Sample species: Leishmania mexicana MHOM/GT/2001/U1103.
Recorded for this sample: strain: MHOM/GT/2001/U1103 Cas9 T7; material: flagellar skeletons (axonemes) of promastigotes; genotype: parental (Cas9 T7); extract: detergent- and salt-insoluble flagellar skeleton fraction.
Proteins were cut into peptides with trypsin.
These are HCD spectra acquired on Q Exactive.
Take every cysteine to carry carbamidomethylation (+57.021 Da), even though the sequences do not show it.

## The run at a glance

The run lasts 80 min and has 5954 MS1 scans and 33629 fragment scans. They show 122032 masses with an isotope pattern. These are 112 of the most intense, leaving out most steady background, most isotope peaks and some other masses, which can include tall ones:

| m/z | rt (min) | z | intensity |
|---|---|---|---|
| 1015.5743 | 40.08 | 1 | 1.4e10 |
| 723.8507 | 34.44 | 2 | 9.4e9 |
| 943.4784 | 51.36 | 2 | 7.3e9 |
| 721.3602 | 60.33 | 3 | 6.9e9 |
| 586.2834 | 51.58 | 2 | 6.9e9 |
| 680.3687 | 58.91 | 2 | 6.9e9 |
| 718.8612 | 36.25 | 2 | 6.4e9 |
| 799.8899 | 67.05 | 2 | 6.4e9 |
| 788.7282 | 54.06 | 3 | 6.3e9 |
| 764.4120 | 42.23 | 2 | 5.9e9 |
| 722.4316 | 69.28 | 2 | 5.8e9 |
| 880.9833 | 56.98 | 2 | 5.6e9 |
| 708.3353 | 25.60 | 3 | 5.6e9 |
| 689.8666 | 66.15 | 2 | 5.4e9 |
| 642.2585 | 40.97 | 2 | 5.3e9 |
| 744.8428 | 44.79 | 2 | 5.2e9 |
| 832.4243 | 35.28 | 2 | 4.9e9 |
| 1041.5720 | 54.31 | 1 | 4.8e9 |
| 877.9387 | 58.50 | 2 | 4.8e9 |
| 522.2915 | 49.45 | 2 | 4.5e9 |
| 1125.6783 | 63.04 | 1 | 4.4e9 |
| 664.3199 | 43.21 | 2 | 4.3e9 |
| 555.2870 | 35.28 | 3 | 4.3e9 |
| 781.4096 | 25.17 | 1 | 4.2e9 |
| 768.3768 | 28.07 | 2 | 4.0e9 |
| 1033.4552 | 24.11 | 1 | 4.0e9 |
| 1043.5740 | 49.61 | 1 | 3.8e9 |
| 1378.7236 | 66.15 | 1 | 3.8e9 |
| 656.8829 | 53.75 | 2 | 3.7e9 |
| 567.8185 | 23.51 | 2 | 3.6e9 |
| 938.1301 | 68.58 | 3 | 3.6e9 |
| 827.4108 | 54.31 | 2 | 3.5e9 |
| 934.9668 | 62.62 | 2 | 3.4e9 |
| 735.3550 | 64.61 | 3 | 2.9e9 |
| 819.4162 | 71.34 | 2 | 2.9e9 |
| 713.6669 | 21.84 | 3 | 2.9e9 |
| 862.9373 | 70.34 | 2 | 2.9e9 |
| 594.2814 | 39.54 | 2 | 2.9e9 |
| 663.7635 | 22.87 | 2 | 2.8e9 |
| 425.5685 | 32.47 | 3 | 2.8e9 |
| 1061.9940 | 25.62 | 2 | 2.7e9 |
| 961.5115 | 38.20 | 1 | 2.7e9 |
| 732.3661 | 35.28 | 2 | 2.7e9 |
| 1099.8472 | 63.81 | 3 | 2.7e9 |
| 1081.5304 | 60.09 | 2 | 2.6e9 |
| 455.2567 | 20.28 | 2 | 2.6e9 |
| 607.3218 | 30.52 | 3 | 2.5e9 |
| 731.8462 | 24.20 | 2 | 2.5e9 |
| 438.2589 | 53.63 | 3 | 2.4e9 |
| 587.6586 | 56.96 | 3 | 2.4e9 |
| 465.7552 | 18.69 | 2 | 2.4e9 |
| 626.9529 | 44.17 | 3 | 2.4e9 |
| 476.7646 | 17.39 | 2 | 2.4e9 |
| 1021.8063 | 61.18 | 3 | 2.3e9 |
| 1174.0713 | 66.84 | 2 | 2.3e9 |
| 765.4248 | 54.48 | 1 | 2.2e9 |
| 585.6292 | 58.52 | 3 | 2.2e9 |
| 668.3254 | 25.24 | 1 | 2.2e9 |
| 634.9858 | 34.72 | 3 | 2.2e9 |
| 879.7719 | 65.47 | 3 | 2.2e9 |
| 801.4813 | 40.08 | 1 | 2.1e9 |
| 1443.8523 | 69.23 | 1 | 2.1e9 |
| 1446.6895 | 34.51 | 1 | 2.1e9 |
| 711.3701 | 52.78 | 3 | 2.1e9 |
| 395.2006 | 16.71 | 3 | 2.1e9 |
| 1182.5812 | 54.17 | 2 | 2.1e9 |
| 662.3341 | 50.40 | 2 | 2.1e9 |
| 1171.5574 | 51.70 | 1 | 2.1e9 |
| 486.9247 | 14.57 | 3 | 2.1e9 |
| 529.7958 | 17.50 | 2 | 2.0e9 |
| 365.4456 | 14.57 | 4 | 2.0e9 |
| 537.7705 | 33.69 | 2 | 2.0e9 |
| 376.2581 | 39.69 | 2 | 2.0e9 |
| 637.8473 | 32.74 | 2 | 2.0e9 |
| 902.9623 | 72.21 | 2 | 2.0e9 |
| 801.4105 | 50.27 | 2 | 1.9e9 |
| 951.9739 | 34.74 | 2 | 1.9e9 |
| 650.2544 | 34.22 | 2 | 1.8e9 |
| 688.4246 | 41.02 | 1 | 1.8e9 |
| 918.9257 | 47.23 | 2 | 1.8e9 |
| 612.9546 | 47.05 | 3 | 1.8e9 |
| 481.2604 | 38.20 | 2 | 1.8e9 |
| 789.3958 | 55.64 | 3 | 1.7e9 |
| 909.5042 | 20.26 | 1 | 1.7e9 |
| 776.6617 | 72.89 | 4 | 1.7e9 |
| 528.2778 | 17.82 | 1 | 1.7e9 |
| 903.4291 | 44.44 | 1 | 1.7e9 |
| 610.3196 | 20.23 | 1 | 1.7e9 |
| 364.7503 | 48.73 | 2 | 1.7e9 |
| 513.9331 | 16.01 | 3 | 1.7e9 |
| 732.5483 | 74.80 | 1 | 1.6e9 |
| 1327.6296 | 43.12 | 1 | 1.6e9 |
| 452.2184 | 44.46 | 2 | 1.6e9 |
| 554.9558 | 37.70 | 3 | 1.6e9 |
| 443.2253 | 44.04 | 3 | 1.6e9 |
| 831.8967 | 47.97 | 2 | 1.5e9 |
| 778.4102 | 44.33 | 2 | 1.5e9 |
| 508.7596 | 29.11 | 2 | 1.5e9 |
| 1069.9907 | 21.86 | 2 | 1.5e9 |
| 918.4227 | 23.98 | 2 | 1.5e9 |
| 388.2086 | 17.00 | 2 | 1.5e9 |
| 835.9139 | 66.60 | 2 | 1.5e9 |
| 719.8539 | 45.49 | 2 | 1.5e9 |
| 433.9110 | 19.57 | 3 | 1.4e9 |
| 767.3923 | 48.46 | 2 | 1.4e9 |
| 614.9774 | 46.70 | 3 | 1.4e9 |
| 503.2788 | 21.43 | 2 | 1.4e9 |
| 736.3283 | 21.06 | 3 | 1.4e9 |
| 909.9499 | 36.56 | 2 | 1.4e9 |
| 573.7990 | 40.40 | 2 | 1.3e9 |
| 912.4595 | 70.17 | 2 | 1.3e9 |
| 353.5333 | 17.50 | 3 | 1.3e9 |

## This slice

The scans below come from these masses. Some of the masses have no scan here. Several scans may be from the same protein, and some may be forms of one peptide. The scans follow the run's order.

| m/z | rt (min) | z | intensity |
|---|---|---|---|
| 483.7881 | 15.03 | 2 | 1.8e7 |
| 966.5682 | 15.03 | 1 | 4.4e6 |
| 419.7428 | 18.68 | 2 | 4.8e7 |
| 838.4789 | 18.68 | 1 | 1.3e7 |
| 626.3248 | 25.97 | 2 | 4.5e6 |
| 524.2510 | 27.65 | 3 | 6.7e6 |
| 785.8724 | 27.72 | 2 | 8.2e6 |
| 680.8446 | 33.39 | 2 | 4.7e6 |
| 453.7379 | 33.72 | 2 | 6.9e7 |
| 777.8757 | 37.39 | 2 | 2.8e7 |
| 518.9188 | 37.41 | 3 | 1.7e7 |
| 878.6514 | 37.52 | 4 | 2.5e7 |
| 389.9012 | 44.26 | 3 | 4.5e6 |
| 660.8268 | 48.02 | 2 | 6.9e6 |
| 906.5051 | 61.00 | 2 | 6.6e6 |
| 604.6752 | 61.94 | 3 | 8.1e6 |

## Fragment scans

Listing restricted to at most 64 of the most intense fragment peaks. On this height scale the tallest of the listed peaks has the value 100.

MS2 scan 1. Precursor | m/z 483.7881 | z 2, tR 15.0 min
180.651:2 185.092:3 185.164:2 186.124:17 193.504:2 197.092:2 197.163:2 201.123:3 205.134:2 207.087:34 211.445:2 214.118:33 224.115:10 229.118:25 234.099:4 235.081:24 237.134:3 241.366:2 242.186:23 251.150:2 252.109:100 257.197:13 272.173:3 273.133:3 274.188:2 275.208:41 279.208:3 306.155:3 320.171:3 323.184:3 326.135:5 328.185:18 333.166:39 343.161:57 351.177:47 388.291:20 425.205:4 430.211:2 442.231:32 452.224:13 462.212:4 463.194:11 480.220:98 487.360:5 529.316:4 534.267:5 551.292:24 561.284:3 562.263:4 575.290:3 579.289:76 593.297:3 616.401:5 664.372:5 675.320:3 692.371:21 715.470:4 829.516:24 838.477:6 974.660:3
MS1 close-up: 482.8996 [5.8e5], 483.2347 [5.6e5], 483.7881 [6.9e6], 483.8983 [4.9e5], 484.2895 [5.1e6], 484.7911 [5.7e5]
Proposed peptides:
1. HNVEVLKK (0.90)
Protein: Putative 60S ribosomal protein L13a (LMXM_15_0200, E9AQ19)
What each peak is:
186.12 → internal NV-CO
201.12 → internal VE-CO
214.12 → internal NV
224.12 → a2
229.12 → internal VE
234.10 → b2-H2O
235.08 → b2-NH3
242.19 → internal LK
252.11 → b2
257.20 → y2-H2O
275.21 → y2
323.18 → a3
328.19 → internal VEV
333.17 → b3-H2O
343.16 → internal NVE
351.18 → b3
388.29 → y3
442.23 → internal NVEV
452.22 → a4
462.21 → b4-H2O
463.19 → b4-NH3
480.22 → b4
487.36 → y4
551.29 → a5
562.26 → b5-NH3
579.29 → b5
616.40 → y5
692.37 → b6
715.47 → y6
829.52 → y7

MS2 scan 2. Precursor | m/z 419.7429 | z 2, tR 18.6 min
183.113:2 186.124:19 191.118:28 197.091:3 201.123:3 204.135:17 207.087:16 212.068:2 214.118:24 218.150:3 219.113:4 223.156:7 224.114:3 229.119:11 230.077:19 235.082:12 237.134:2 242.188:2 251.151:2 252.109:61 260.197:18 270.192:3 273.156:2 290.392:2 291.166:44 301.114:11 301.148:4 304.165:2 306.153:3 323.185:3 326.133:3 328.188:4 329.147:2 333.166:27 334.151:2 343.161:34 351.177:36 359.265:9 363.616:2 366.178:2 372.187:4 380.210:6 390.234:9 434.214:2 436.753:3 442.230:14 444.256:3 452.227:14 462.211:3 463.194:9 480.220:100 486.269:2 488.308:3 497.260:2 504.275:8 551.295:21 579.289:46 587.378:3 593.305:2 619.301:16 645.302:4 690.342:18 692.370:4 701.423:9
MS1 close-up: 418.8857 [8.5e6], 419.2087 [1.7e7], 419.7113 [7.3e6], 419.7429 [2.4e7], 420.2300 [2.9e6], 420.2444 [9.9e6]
Relative to scan 1, the neutral mass is about 128.09 Da lighter. Shared peaks include that scan's b2, b3, b4, b5 and b6. Shifted by that mass: scan 1's y3 to 260.20 (y2 here), y4 to 359.27 (y3 here), y5 to 488.31 (y4 here), y6 to 587.38 (y5 here), y7 to 701.42 (y6 here).
Proposed peptides:
1. HNVEVLK (0.99)
Protein: Putative 60S ribosomal protein L13a (LMXM_15_0200, E9AQ19)
What each peak is:
186.12 → internal NV-CO
201.12 → internal VE-CO
214.12 → internal NV
224.11 → a2
229.12 → internal VE
235.08 → b2-NH3
242.19 → y2-H2O
252.11 → b2
260.20 → y2
323.19 → a3
328.19 → internal VEV
333.17 → b3-H2O
334.15 → b3-NH3
343.16 → internal NVE
351.18 → b3
359.27 → y3
442.23 → internal NVEV
452.23 → a4
462.21 → b4-H2O
463.19 → b4-NH3
480.22 → b4
488.31 → y4
551.30 → a5
579.29 → b5
587.38 → y5
692.37 → b6
701.42 → y6

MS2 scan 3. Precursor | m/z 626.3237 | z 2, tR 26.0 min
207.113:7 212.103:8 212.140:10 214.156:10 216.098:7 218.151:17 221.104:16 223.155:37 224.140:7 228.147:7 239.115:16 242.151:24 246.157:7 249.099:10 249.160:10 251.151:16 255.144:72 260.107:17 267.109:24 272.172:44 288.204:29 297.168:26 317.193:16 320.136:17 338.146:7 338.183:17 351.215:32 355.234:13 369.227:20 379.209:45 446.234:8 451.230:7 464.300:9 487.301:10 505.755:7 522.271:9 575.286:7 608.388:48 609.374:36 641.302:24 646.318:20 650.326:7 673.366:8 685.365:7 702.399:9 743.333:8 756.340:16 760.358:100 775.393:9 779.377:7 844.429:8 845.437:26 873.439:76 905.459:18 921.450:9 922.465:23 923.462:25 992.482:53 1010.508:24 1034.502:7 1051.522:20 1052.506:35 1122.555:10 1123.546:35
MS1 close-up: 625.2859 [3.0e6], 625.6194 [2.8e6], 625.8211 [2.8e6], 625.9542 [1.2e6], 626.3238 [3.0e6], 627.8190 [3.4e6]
Proposed peptides:
1. AGIHINAEEAAR (0.99)
Protein: Mitochondrial DNA polymerase I protein B,putative (LMXM_13_0080, E9AP42)
What each peak is:
214.16 → a3
224.14 → b3-H2O
228.15 → y2-H2O
242.15 → b3
246.16 → y2
317.19 → y3
351.22 → a4
379.21 → b4
446.23 → y4
505.76 → y9²⁺
575.29 → y5
646.32 → y6
743.33 → y7-NH3
760.36 → y7
873.44 → y8
992.48 → y9-H2O
1010.51 → y9

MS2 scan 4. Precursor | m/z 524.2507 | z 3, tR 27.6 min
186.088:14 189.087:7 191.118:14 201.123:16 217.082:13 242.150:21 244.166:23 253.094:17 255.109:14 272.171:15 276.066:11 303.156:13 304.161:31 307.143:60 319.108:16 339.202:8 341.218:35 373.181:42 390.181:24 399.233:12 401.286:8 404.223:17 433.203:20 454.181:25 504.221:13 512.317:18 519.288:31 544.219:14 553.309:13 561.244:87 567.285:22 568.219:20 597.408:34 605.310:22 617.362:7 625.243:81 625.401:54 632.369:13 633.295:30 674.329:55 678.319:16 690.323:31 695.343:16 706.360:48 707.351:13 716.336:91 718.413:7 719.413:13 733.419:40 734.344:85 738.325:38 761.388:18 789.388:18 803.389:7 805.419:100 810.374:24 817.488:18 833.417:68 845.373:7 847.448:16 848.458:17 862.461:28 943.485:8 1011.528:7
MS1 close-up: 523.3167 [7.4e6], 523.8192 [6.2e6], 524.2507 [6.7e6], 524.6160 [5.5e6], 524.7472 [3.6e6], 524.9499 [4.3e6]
Proposed peptides:
1. SERPYTVLGNM[+15.9949]CK (0.99)
Protein: Putative 60S ribosomal protein L13a (LMXM_15_0200, E9AQ19)
What each peak is:
189.09 → a2
217.08 → b2
307.14 → y2
319.11 → internal GNM[+15.9949]
373.18 → b3
390.18 → y3-CH4SO
454.18 → y3
504.22 → y4-CH4SO
561.24 → y5-CH4SO
568.22 → y4
625.24 → y5
633.30 → b5
674.33 → y6-CH4SO
716.34 → b6-H2O
734.34 → b6
738.33 → y6
805.42 → a7
833.42 → b7

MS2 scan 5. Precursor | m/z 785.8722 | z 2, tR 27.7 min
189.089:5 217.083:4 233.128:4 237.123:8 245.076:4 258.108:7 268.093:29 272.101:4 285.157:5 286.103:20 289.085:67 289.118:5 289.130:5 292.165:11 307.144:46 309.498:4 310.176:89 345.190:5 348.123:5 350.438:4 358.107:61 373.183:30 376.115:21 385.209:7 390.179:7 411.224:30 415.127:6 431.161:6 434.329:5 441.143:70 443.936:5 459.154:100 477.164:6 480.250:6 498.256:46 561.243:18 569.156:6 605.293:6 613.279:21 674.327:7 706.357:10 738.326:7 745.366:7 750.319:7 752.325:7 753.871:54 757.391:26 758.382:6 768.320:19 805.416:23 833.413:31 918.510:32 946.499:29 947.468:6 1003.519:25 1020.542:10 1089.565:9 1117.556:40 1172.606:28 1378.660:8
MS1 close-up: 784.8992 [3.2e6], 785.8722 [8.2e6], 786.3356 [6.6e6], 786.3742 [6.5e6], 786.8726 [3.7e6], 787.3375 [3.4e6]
Same neutral mass as scan 4, at another charge and at about the same time. Shared peaks include that scan's b2, b3, b7, y2 and y6.
Proposed peptides:
1. SERPYTVLGNM[+15.9949]CK (0.99)
Protein: Putative 60S ribosomal protein L13a (LMXM_15_0200, E9AQ19)
What each peak is:
189.09 → a2
217.08 → b2
289.13 → y2-H2O
307.14 → y2
345.19 → a3
373.18 → b3
390.18 → y3-CH4SO
561.24 → y5-CH4SO
674.33 → y6-CH4SO
738.33 → y6
753.87 → prec-CH4SO²⁺
805.42 → a7
833.41 → b7
946.50 → b8
1003.52 → b9
1089.57 → a10
1117.56 → b10

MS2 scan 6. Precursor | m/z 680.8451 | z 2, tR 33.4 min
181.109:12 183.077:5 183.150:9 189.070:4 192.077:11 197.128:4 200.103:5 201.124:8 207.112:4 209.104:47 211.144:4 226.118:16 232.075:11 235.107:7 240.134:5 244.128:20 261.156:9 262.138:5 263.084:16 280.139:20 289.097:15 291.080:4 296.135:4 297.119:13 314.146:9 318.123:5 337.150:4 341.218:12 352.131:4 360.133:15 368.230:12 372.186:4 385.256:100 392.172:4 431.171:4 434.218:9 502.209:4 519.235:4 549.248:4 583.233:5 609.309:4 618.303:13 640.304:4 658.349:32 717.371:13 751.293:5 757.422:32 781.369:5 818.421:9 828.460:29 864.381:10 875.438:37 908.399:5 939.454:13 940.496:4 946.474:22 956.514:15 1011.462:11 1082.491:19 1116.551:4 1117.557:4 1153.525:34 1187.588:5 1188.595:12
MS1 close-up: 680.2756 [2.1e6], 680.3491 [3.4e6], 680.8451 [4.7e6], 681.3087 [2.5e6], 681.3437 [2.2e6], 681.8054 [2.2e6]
Proposed peptides:
1. TAACQAVSADPLR with an M+1 precursor (0.90)
Protein: Mitochondrial DNA polymerase I protein B,putative (LMXM_13_0080, E9AP42)
What each peak is:
226.12 → b3-H2O
244.13 → b3
360.13 → internal ACQ
368.23 → y3-NH3
385.26 → y3
431.17 → internal AACQ
658.35 → y6
757.42 → y7
828.46 → y8
956.51 → y9
1116.55 → y10
1117.56 → y10 iso1
1187.59 → y11
1188.60 → y11 iso1

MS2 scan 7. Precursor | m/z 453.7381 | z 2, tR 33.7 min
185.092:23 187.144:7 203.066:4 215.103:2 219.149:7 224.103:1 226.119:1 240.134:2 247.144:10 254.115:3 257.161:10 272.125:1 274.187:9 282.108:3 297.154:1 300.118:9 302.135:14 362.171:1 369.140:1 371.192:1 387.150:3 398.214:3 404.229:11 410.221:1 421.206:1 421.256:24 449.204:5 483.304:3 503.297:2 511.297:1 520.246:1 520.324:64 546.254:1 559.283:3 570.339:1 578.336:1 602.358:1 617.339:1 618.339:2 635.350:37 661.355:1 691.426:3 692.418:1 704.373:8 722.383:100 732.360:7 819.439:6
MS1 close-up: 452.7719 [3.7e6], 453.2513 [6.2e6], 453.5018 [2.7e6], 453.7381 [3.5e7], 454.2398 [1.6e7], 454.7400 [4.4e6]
Proposed peptides:
1. SPSDVFVR (0.99)
Protein: Putative 60S ribosomal protein L13a (LMXM_15_0200, E9AQ19)
What each peak is:
185.09 → b2
203.07 → internal SD
215.10 → internal DV
219.15 → internal VF-CO
247.14 → internal VF
254.12 → b3-H2O
257.16 → y2-NH3
272.13 → b3
274.19 → y2
282.11 → internal PSD-H2O
300.12 → internal PSD
302.14 → internal SDV
362.17 → internal DVF
369.14 → b4-H2O
387.15 → b4
404.23 → y3-NH3
410.22 → y7²⁺
421.26 → y3
449.20 → internal SDVF
503.30 → y4-NH3
520.32 → y4
546.25 → internal PSDVF
617.34 → y5-H2O
635.35 → y5
704.37 → y6-H2O
722.38 → y6
732.36 → b7
819.44 → y7

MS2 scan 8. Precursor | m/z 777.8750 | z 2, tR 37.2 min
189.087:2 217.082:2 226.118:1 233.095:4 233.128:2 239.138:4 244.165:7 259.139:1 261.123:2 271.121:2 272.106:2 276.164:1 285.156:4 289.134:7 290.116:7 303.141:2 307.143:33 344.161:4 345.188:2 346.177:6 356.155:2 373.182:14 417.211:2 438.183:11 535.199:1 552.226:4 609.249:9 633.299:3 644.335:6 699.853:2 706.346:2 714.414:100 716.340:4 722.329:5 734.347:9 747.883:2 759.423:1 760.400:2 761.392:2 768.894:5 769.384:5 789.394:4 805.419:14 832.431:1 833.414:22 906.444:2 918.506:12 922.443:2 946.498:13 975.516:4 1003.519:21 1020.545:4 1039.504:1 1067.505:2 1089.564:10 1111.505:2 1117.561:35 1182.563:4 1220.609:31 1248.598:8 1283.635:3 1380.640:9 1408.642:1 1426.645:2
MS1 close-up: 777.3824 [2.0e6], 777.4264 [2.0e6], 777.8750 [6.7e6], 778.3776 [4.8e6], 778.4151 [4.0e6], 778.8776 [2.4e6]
Compared with scan 5, this peptide measures about 15.99 Da lighter. Shared peaks include scan 5's b2, b3, b7, b8, b9, b10 and y2. Shifted by that mass: that scan's y6 to 722.33.
Proposed peptides:
1. SERPYTVLGNMCK (0.99)
Protein: Putative 60S ribosomal protein L13a (LMXM_15_0200, E9AQ19)
What each peak is:
189.09 → a2
217.08 → b2
233.13 → internal PY-CO
261.12 → internal PY
285.16 → internal LGN
289.13 → y2-H2O
290.12 → y2-NH3
307.14 → y2
345.19 → a3
356.16 → b3-NH3
373.18 → b3
417.21 → b7²⁺
438.18 → y3
535.20 → y4-NH3
552.23 → y4
609.25 → y5
633.30 → b5
706.35 → a6
716.34 → b6-H2O
722.33 → y6
734.35 → b6
805.42 → a7
833.41 → b7
918.51 → a8
922.44 → y8
946.50 → b8
1003.52 → b9
1067.51 → y9-H2O
1089.56 → a10
1117.56 → b10
1182.56 → y10
1220.61 → a11
1248.60 → b11
1380.64 → a12
1408.64 → b12

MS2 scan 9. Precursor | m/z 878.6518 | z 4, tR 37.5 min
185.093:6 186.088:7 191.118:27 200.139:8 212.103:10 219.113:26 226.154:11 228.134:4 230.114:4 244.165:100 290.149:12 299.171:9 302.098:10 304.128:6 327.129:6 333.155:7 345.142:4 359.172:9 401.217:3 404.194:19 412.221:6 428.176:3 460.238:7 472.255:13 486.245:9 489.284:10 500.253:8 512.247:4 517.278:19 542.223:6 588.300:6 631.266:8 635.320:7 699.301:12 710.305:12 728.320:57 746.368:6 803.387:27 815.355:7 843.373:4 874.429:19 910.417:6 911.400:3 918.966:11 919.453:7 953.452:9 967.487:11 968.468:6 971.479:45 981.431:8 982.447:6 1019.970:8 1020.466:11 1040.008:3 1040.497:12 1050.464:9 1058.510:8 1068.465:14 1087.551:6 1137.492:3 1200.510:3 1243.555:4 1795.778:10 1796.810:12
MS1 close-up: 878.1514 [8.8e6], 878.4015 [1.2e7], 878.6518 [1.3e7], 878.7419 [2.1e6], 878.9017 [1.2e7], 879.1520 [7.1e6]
Proposed peptides: unidentified

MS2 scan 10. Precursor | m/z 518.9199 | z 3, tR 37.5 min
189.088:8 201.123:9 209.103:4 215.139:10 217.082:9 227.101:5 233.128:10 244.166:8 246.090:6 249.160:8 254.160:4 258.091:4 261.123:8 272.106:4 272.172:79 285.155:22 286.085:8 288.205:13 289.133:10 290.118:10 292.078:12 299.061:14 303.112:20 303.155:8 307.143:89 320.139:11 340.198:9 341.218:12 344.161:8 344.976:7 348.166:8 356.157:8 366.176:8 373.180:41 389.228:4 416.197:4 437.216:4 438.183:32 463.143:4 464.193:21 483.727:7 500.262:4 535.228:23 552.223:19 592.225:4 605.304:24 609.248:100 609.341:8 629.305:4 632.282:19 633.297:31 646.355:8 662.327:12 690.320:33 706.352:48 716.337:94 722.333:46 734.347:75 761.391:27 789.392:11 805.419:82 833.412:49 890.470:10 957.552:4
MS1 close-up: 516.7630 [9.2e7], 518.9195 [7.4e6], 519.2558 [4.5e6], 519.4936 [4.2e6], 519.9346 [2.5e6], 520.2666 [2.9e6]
The same neutral mass as scan 8, in a different charge state and at about the same time. Recurring here: that scan's b5, b6, b7, y2, y3, y4, y5 and y6.
Proposed peptides:
1. SERPYTVLGNMCK (0.99)
Protein: Putative 60S ribosomal protein L13a (LMXM_15_0200, E9AQ19)
What each peak is:
189.09 → a2
201.12 → internal TV
217.08 → b2
233.13 → internal PY-CO
246.09 → internal NM
254.16 → internal RP
261.12 → internal PY
285.16 → internal LGN
289.13 → y2-H2O
290.12 → y2-NH3
292.08 → internal MC
303.11 → internal GNM
307.14 → y2
356.16 → b3-NH3
373.18 → b3
416.20 → internal LGNM
438.18 → y3
463.14 → internal GNMC
552.22 → y4
592.23 → y5-NH3
605.30 → a5
609.25 → y5
633.30 → b5
706.35 → a6
716.34 → b6-H2O
722.33 → y6
734.35 → b6
805.42 → a7
833.41 → b7

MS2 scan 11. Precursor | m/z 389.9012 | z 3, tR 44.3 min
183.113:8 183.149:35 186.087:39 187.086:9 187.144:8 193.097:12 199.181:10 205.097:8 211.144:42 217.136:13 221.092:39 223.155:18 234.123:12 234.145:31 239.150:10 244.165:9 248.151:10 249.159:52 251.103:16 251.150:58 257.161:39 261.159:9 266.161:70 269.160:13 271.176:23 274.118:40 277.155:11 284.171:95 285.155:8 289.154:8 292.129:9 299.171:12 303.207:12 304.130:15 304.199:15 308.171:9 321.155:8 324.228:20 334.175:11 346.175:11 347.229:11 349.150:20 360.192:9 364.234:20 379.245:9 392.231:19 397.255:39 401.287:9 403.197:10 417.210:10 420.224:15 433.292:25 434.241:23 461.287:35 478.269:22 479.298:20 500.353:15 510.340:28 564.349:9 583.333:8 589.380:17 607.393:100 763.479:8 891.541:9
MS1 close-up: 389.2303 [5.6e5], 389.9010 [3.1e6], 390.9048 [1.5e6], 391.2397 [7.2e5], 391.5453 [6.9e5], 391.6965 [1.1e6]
Proposed peptides:
1. LYGAGVPLLHK (0.99)
Protein: Mitochondrial DNA polymerase I protein B,putative (LMXM_13_0080, E9AP42)
What each peak is:
186.09 → internal GAG
249.16 → a2
266.16 → y2-H2O
277.16 → b2
284.17 → y2
285.16 → internal GAGV
292.13 → internal YGA
304.20 → y5²⁺
324.23 → internal PLL
334.18 → b3
349.15 → internal YGAG
364.23 → internal LLH
379.25 → y3-H2O
397.26 → y3
461.29 → internal PLLH
510.34 → y4
607.39 → y5
763.48 → y7
891.54 → y9

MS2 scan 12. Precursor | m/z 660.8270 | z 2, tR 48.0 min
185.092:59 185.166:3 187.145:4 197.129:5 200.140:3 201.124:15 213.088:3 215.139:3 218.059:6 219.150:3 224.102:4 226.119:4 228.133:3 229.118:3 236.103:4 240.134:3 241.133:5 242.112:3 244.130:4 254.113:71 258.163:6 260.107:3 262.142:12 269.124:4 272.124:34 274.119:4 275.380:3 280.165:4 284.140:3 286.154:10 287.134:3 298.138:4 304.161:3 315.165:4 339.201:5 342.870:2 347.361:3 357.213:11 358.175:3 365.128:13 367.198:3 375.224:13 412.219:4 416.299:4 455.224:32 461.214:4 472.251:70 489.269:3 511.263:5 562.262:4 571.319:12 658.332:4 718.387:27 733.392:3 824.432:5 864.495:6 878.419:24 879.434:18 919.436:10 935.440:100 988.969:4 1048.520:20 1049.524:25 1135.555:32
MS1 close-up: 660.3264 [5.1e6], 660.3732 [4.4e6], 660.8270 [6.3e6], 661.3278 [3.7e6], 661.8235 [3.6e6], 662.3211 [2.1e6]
Proposed peptides:
1. SPSIGCFVPAER with an M+1 precursor (0.99)
Protein: Mitochondrial DNA polymerase I protein B,putative (LMXM_13_0080, E9AP42)
What each peak is:
185.09 → b2
197.13 → internal VP
201.12 → internal SI
218.06 → internal GC
244.13 → a3
254.11 → b3-H2O
272.12 → b3
286.15 → y2-H2O
287.13 → y2-NH3
298.14 → internal PAE
304.16 → y2
358.18 → y3-NH3
365.13 → internal GCF
367.20 → b4-H2O
455.22 → y4-NH3
472.25 → y4
571.32 → y5
718.39 → y6
878.42 → y7
935.44 → y8
1048.52 → y9
1049.52 → y9 iso1
1135.56 → y10

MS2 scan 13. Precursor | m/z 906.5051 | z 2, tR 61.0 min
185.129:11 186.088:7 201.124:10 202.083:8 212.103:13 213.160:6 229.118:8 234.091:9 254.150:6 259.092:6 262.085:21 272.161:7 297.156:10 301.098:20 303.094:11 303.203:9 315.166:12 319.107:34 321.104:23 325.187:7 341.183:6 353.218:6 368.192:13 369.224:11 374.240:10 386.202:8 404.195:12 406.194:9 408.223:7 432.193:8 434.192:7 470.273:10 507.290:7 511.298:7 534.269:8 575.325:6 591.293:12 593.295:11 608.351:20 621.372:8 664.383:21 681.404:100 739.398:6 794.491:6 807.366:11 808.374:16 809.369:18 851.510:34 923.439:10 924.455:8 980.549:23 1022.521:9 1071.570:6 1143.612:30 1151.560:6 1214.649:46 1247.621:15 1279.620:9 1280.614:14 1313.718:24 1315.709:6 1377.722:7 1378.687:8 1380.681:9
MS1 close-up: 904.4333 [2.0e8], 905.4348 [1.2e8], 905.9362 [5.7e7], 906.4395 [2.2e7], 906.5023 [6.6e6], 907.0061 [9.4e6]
Proposed peptides:
1. ALNSLVAYEGIPPNVVR (0.98)
Protein: Putative 60S ribosomal protein L13a (LMXM_15_0200, E9AQ19)
What each peak is:
185.13 → b2
297.16 → internal LNS-H2O
315.17 → internal LNS
368.19 → b4-H2O
386.20 → b4
408.22 → internal PPNV
470.27 → y4-NH3
507.29 → internal PPNVV
664.38 → y6-NH3
681.40 → y6
794.49 → y7
851.51 → y8
980.55 → y9
1143.61 → y10
1214.65 → y11
1313.72 → y12

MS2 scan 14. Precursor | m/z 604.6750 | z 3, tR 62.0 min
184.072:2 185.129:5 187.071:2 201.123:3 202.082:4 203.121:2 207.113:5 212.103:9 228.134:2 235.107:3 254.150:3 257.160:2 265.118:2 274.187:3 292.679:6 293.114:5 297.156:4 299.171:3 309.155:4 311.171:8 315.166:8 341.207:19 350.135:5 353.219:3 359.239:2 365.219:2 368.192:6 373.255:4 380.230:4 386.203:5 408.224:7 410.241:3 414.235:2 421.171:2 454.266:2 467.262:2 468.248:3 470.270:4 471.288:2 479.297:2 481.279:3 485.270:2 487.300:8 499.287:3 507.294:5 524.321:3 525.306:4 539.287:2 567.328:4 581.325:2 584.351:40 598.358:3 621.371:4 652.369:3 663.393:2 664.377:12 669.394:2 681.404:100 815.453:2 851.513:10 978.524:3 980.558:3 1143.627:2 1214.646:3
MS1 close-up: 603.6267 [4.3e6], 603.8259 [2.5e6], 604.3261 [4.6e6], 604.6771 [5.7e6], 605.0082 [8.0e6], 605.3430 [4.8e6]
Same neutral mass as scan 13, at another charge. Recurring here: scan 13's b2, b4, y6, y8, y9, y10 and y11.
Proposed peptides:
1. ALNSLVAYEGIPPNVVR (0.99)
Protein: Putative 60S ribosomal protein L13a (LMXM_15_0200, E9AQ19)
What each peak is:
184.07 → internal NS-H2O
185.13 → b2
187.07 → internal EG
201.12 → internal SL
202.08 → internal NS
207.11 → internal AY-CO
212.10 → internal PN
228.13 → internal LN
235.11 → internal AY
257.16 → y2-NH3
265.12 → internal YE-CO
274.19 → y2
292.68 → y5²⁺
293.11 → internal YE
297.16 → internal LNS-H2O
299.17 → b3
309.16 → internal PPN
311.17 → internal PNV
315.17 → internal LNS
341.21 → y6²⁺
350.14 → internal YEG
365.22 → internal GIPP
368.19 → b4-H2O
373.26 → y3
386.20 → b4
408.22 → internal PPNV
410.24 → internal PNVV
414.24 → internal NSLV
421.17 → internal AYEG
470.27 → y4-NH3
481.28 → b5-H2O
487.30 → y4
499.29 → b5
507.29 → internal PPNVV
567.33 → y5-NH3
581.33 → b6-NH3
584.35 → y5
598.36 → b6
652.37 → b7-NH3
664.38 → y6-NH3
669.39 → b7
681.40 → y6
851.51 → y8
980.56 → y9
1143.63 → y10
1214.65 → y11

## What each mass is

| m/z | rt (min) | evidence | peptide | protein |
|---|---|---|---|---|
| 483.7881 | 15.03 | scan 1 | HNVEVLKK | Putative 60S ribosomal protein L13a (E9AQ19) |
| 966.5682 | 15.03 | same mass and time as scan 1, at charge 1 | HNVEVLKK | Putative 60S ribosomal protein L13a (E9AQ19) |
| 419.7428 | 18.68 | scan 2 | HNVEVLK | Putative 60S ribosomal protein L13a (E9AQ19) |
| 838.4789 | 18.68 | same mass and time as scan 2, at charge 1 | HNVEVLK | Putative 60S ribosomal protein L13a (E9AQ19) |
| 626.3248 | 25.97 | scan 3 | AGIHINAEEAAR | Mitochondrial DNA polymerase I protein B,putative (E9AP42) |
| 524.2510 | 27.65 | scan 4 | SERPYTVLGNM[+15.9949]CK | Putative 60S ribosomal protein L13a (E9AQ19) |
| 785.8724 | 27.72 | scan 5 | SERPYTVLGNM[+15.9949]CK | Putative 60S ribosomal protein L13a (E9AQ19) |
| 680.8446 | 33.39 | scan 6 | TAACQAVSADPLR with an M+1 precursor | Mitochondrial DNA polymerase I protein B,putative (E9AP42) |
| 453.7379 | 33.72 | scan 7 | SPSDVFVR | Putative 60S ribosomal protein L13a (E9AQ19) |
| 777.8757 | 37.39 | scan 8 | SERPYTVLGNMCK | Putative 60S ribosomal protein L13a (E9AQ19) |
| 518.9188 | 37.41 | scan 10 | SERPYTVLGNMCK | Putative 60S ribosomal protein L13a (E9AQ19) |
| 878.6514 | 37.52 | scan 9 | unknown | - |
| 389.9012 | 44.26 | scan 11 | LYGAGVPLLHK | Mitochondrial DNA polymerase I protein B,putative (E9AP42) |
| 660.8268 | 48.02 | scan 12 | SPSIGCFVPAER with an M+1 precursor | Mitochondrial DNA polymerase I protein B,putative (E9AP42) |
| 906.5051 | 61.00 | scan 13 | ALNSLVAYEGIPPNVVR | Putative 60S ribosomal protein L13a (E9AQ19) |
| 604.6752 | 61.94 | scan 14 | ALNSLVAYEGIPPNVVR | Putative 60S ribosomal protein L13a (E9AQ19) |

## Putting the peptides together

- Scans 1, 2, 4, 5, 7, 8, 10, 13 and 14: 5 peptides of Putative 60S ribosomal protein L13a (LMXM_15_0200, E9AQ19). These scans cover residues 93-100, 116-132, 150-162 and 211-218 of its 222 residues.
- Scans 3, 6, 11 and 12: 4 peptides of Mitochondrial DNA polymerase I protein B,putative (LMXM_13_0080, E9AP42). These scans cover residues 235-247, 631-642, 978-989 and 1190-1200 of its 1429 residues.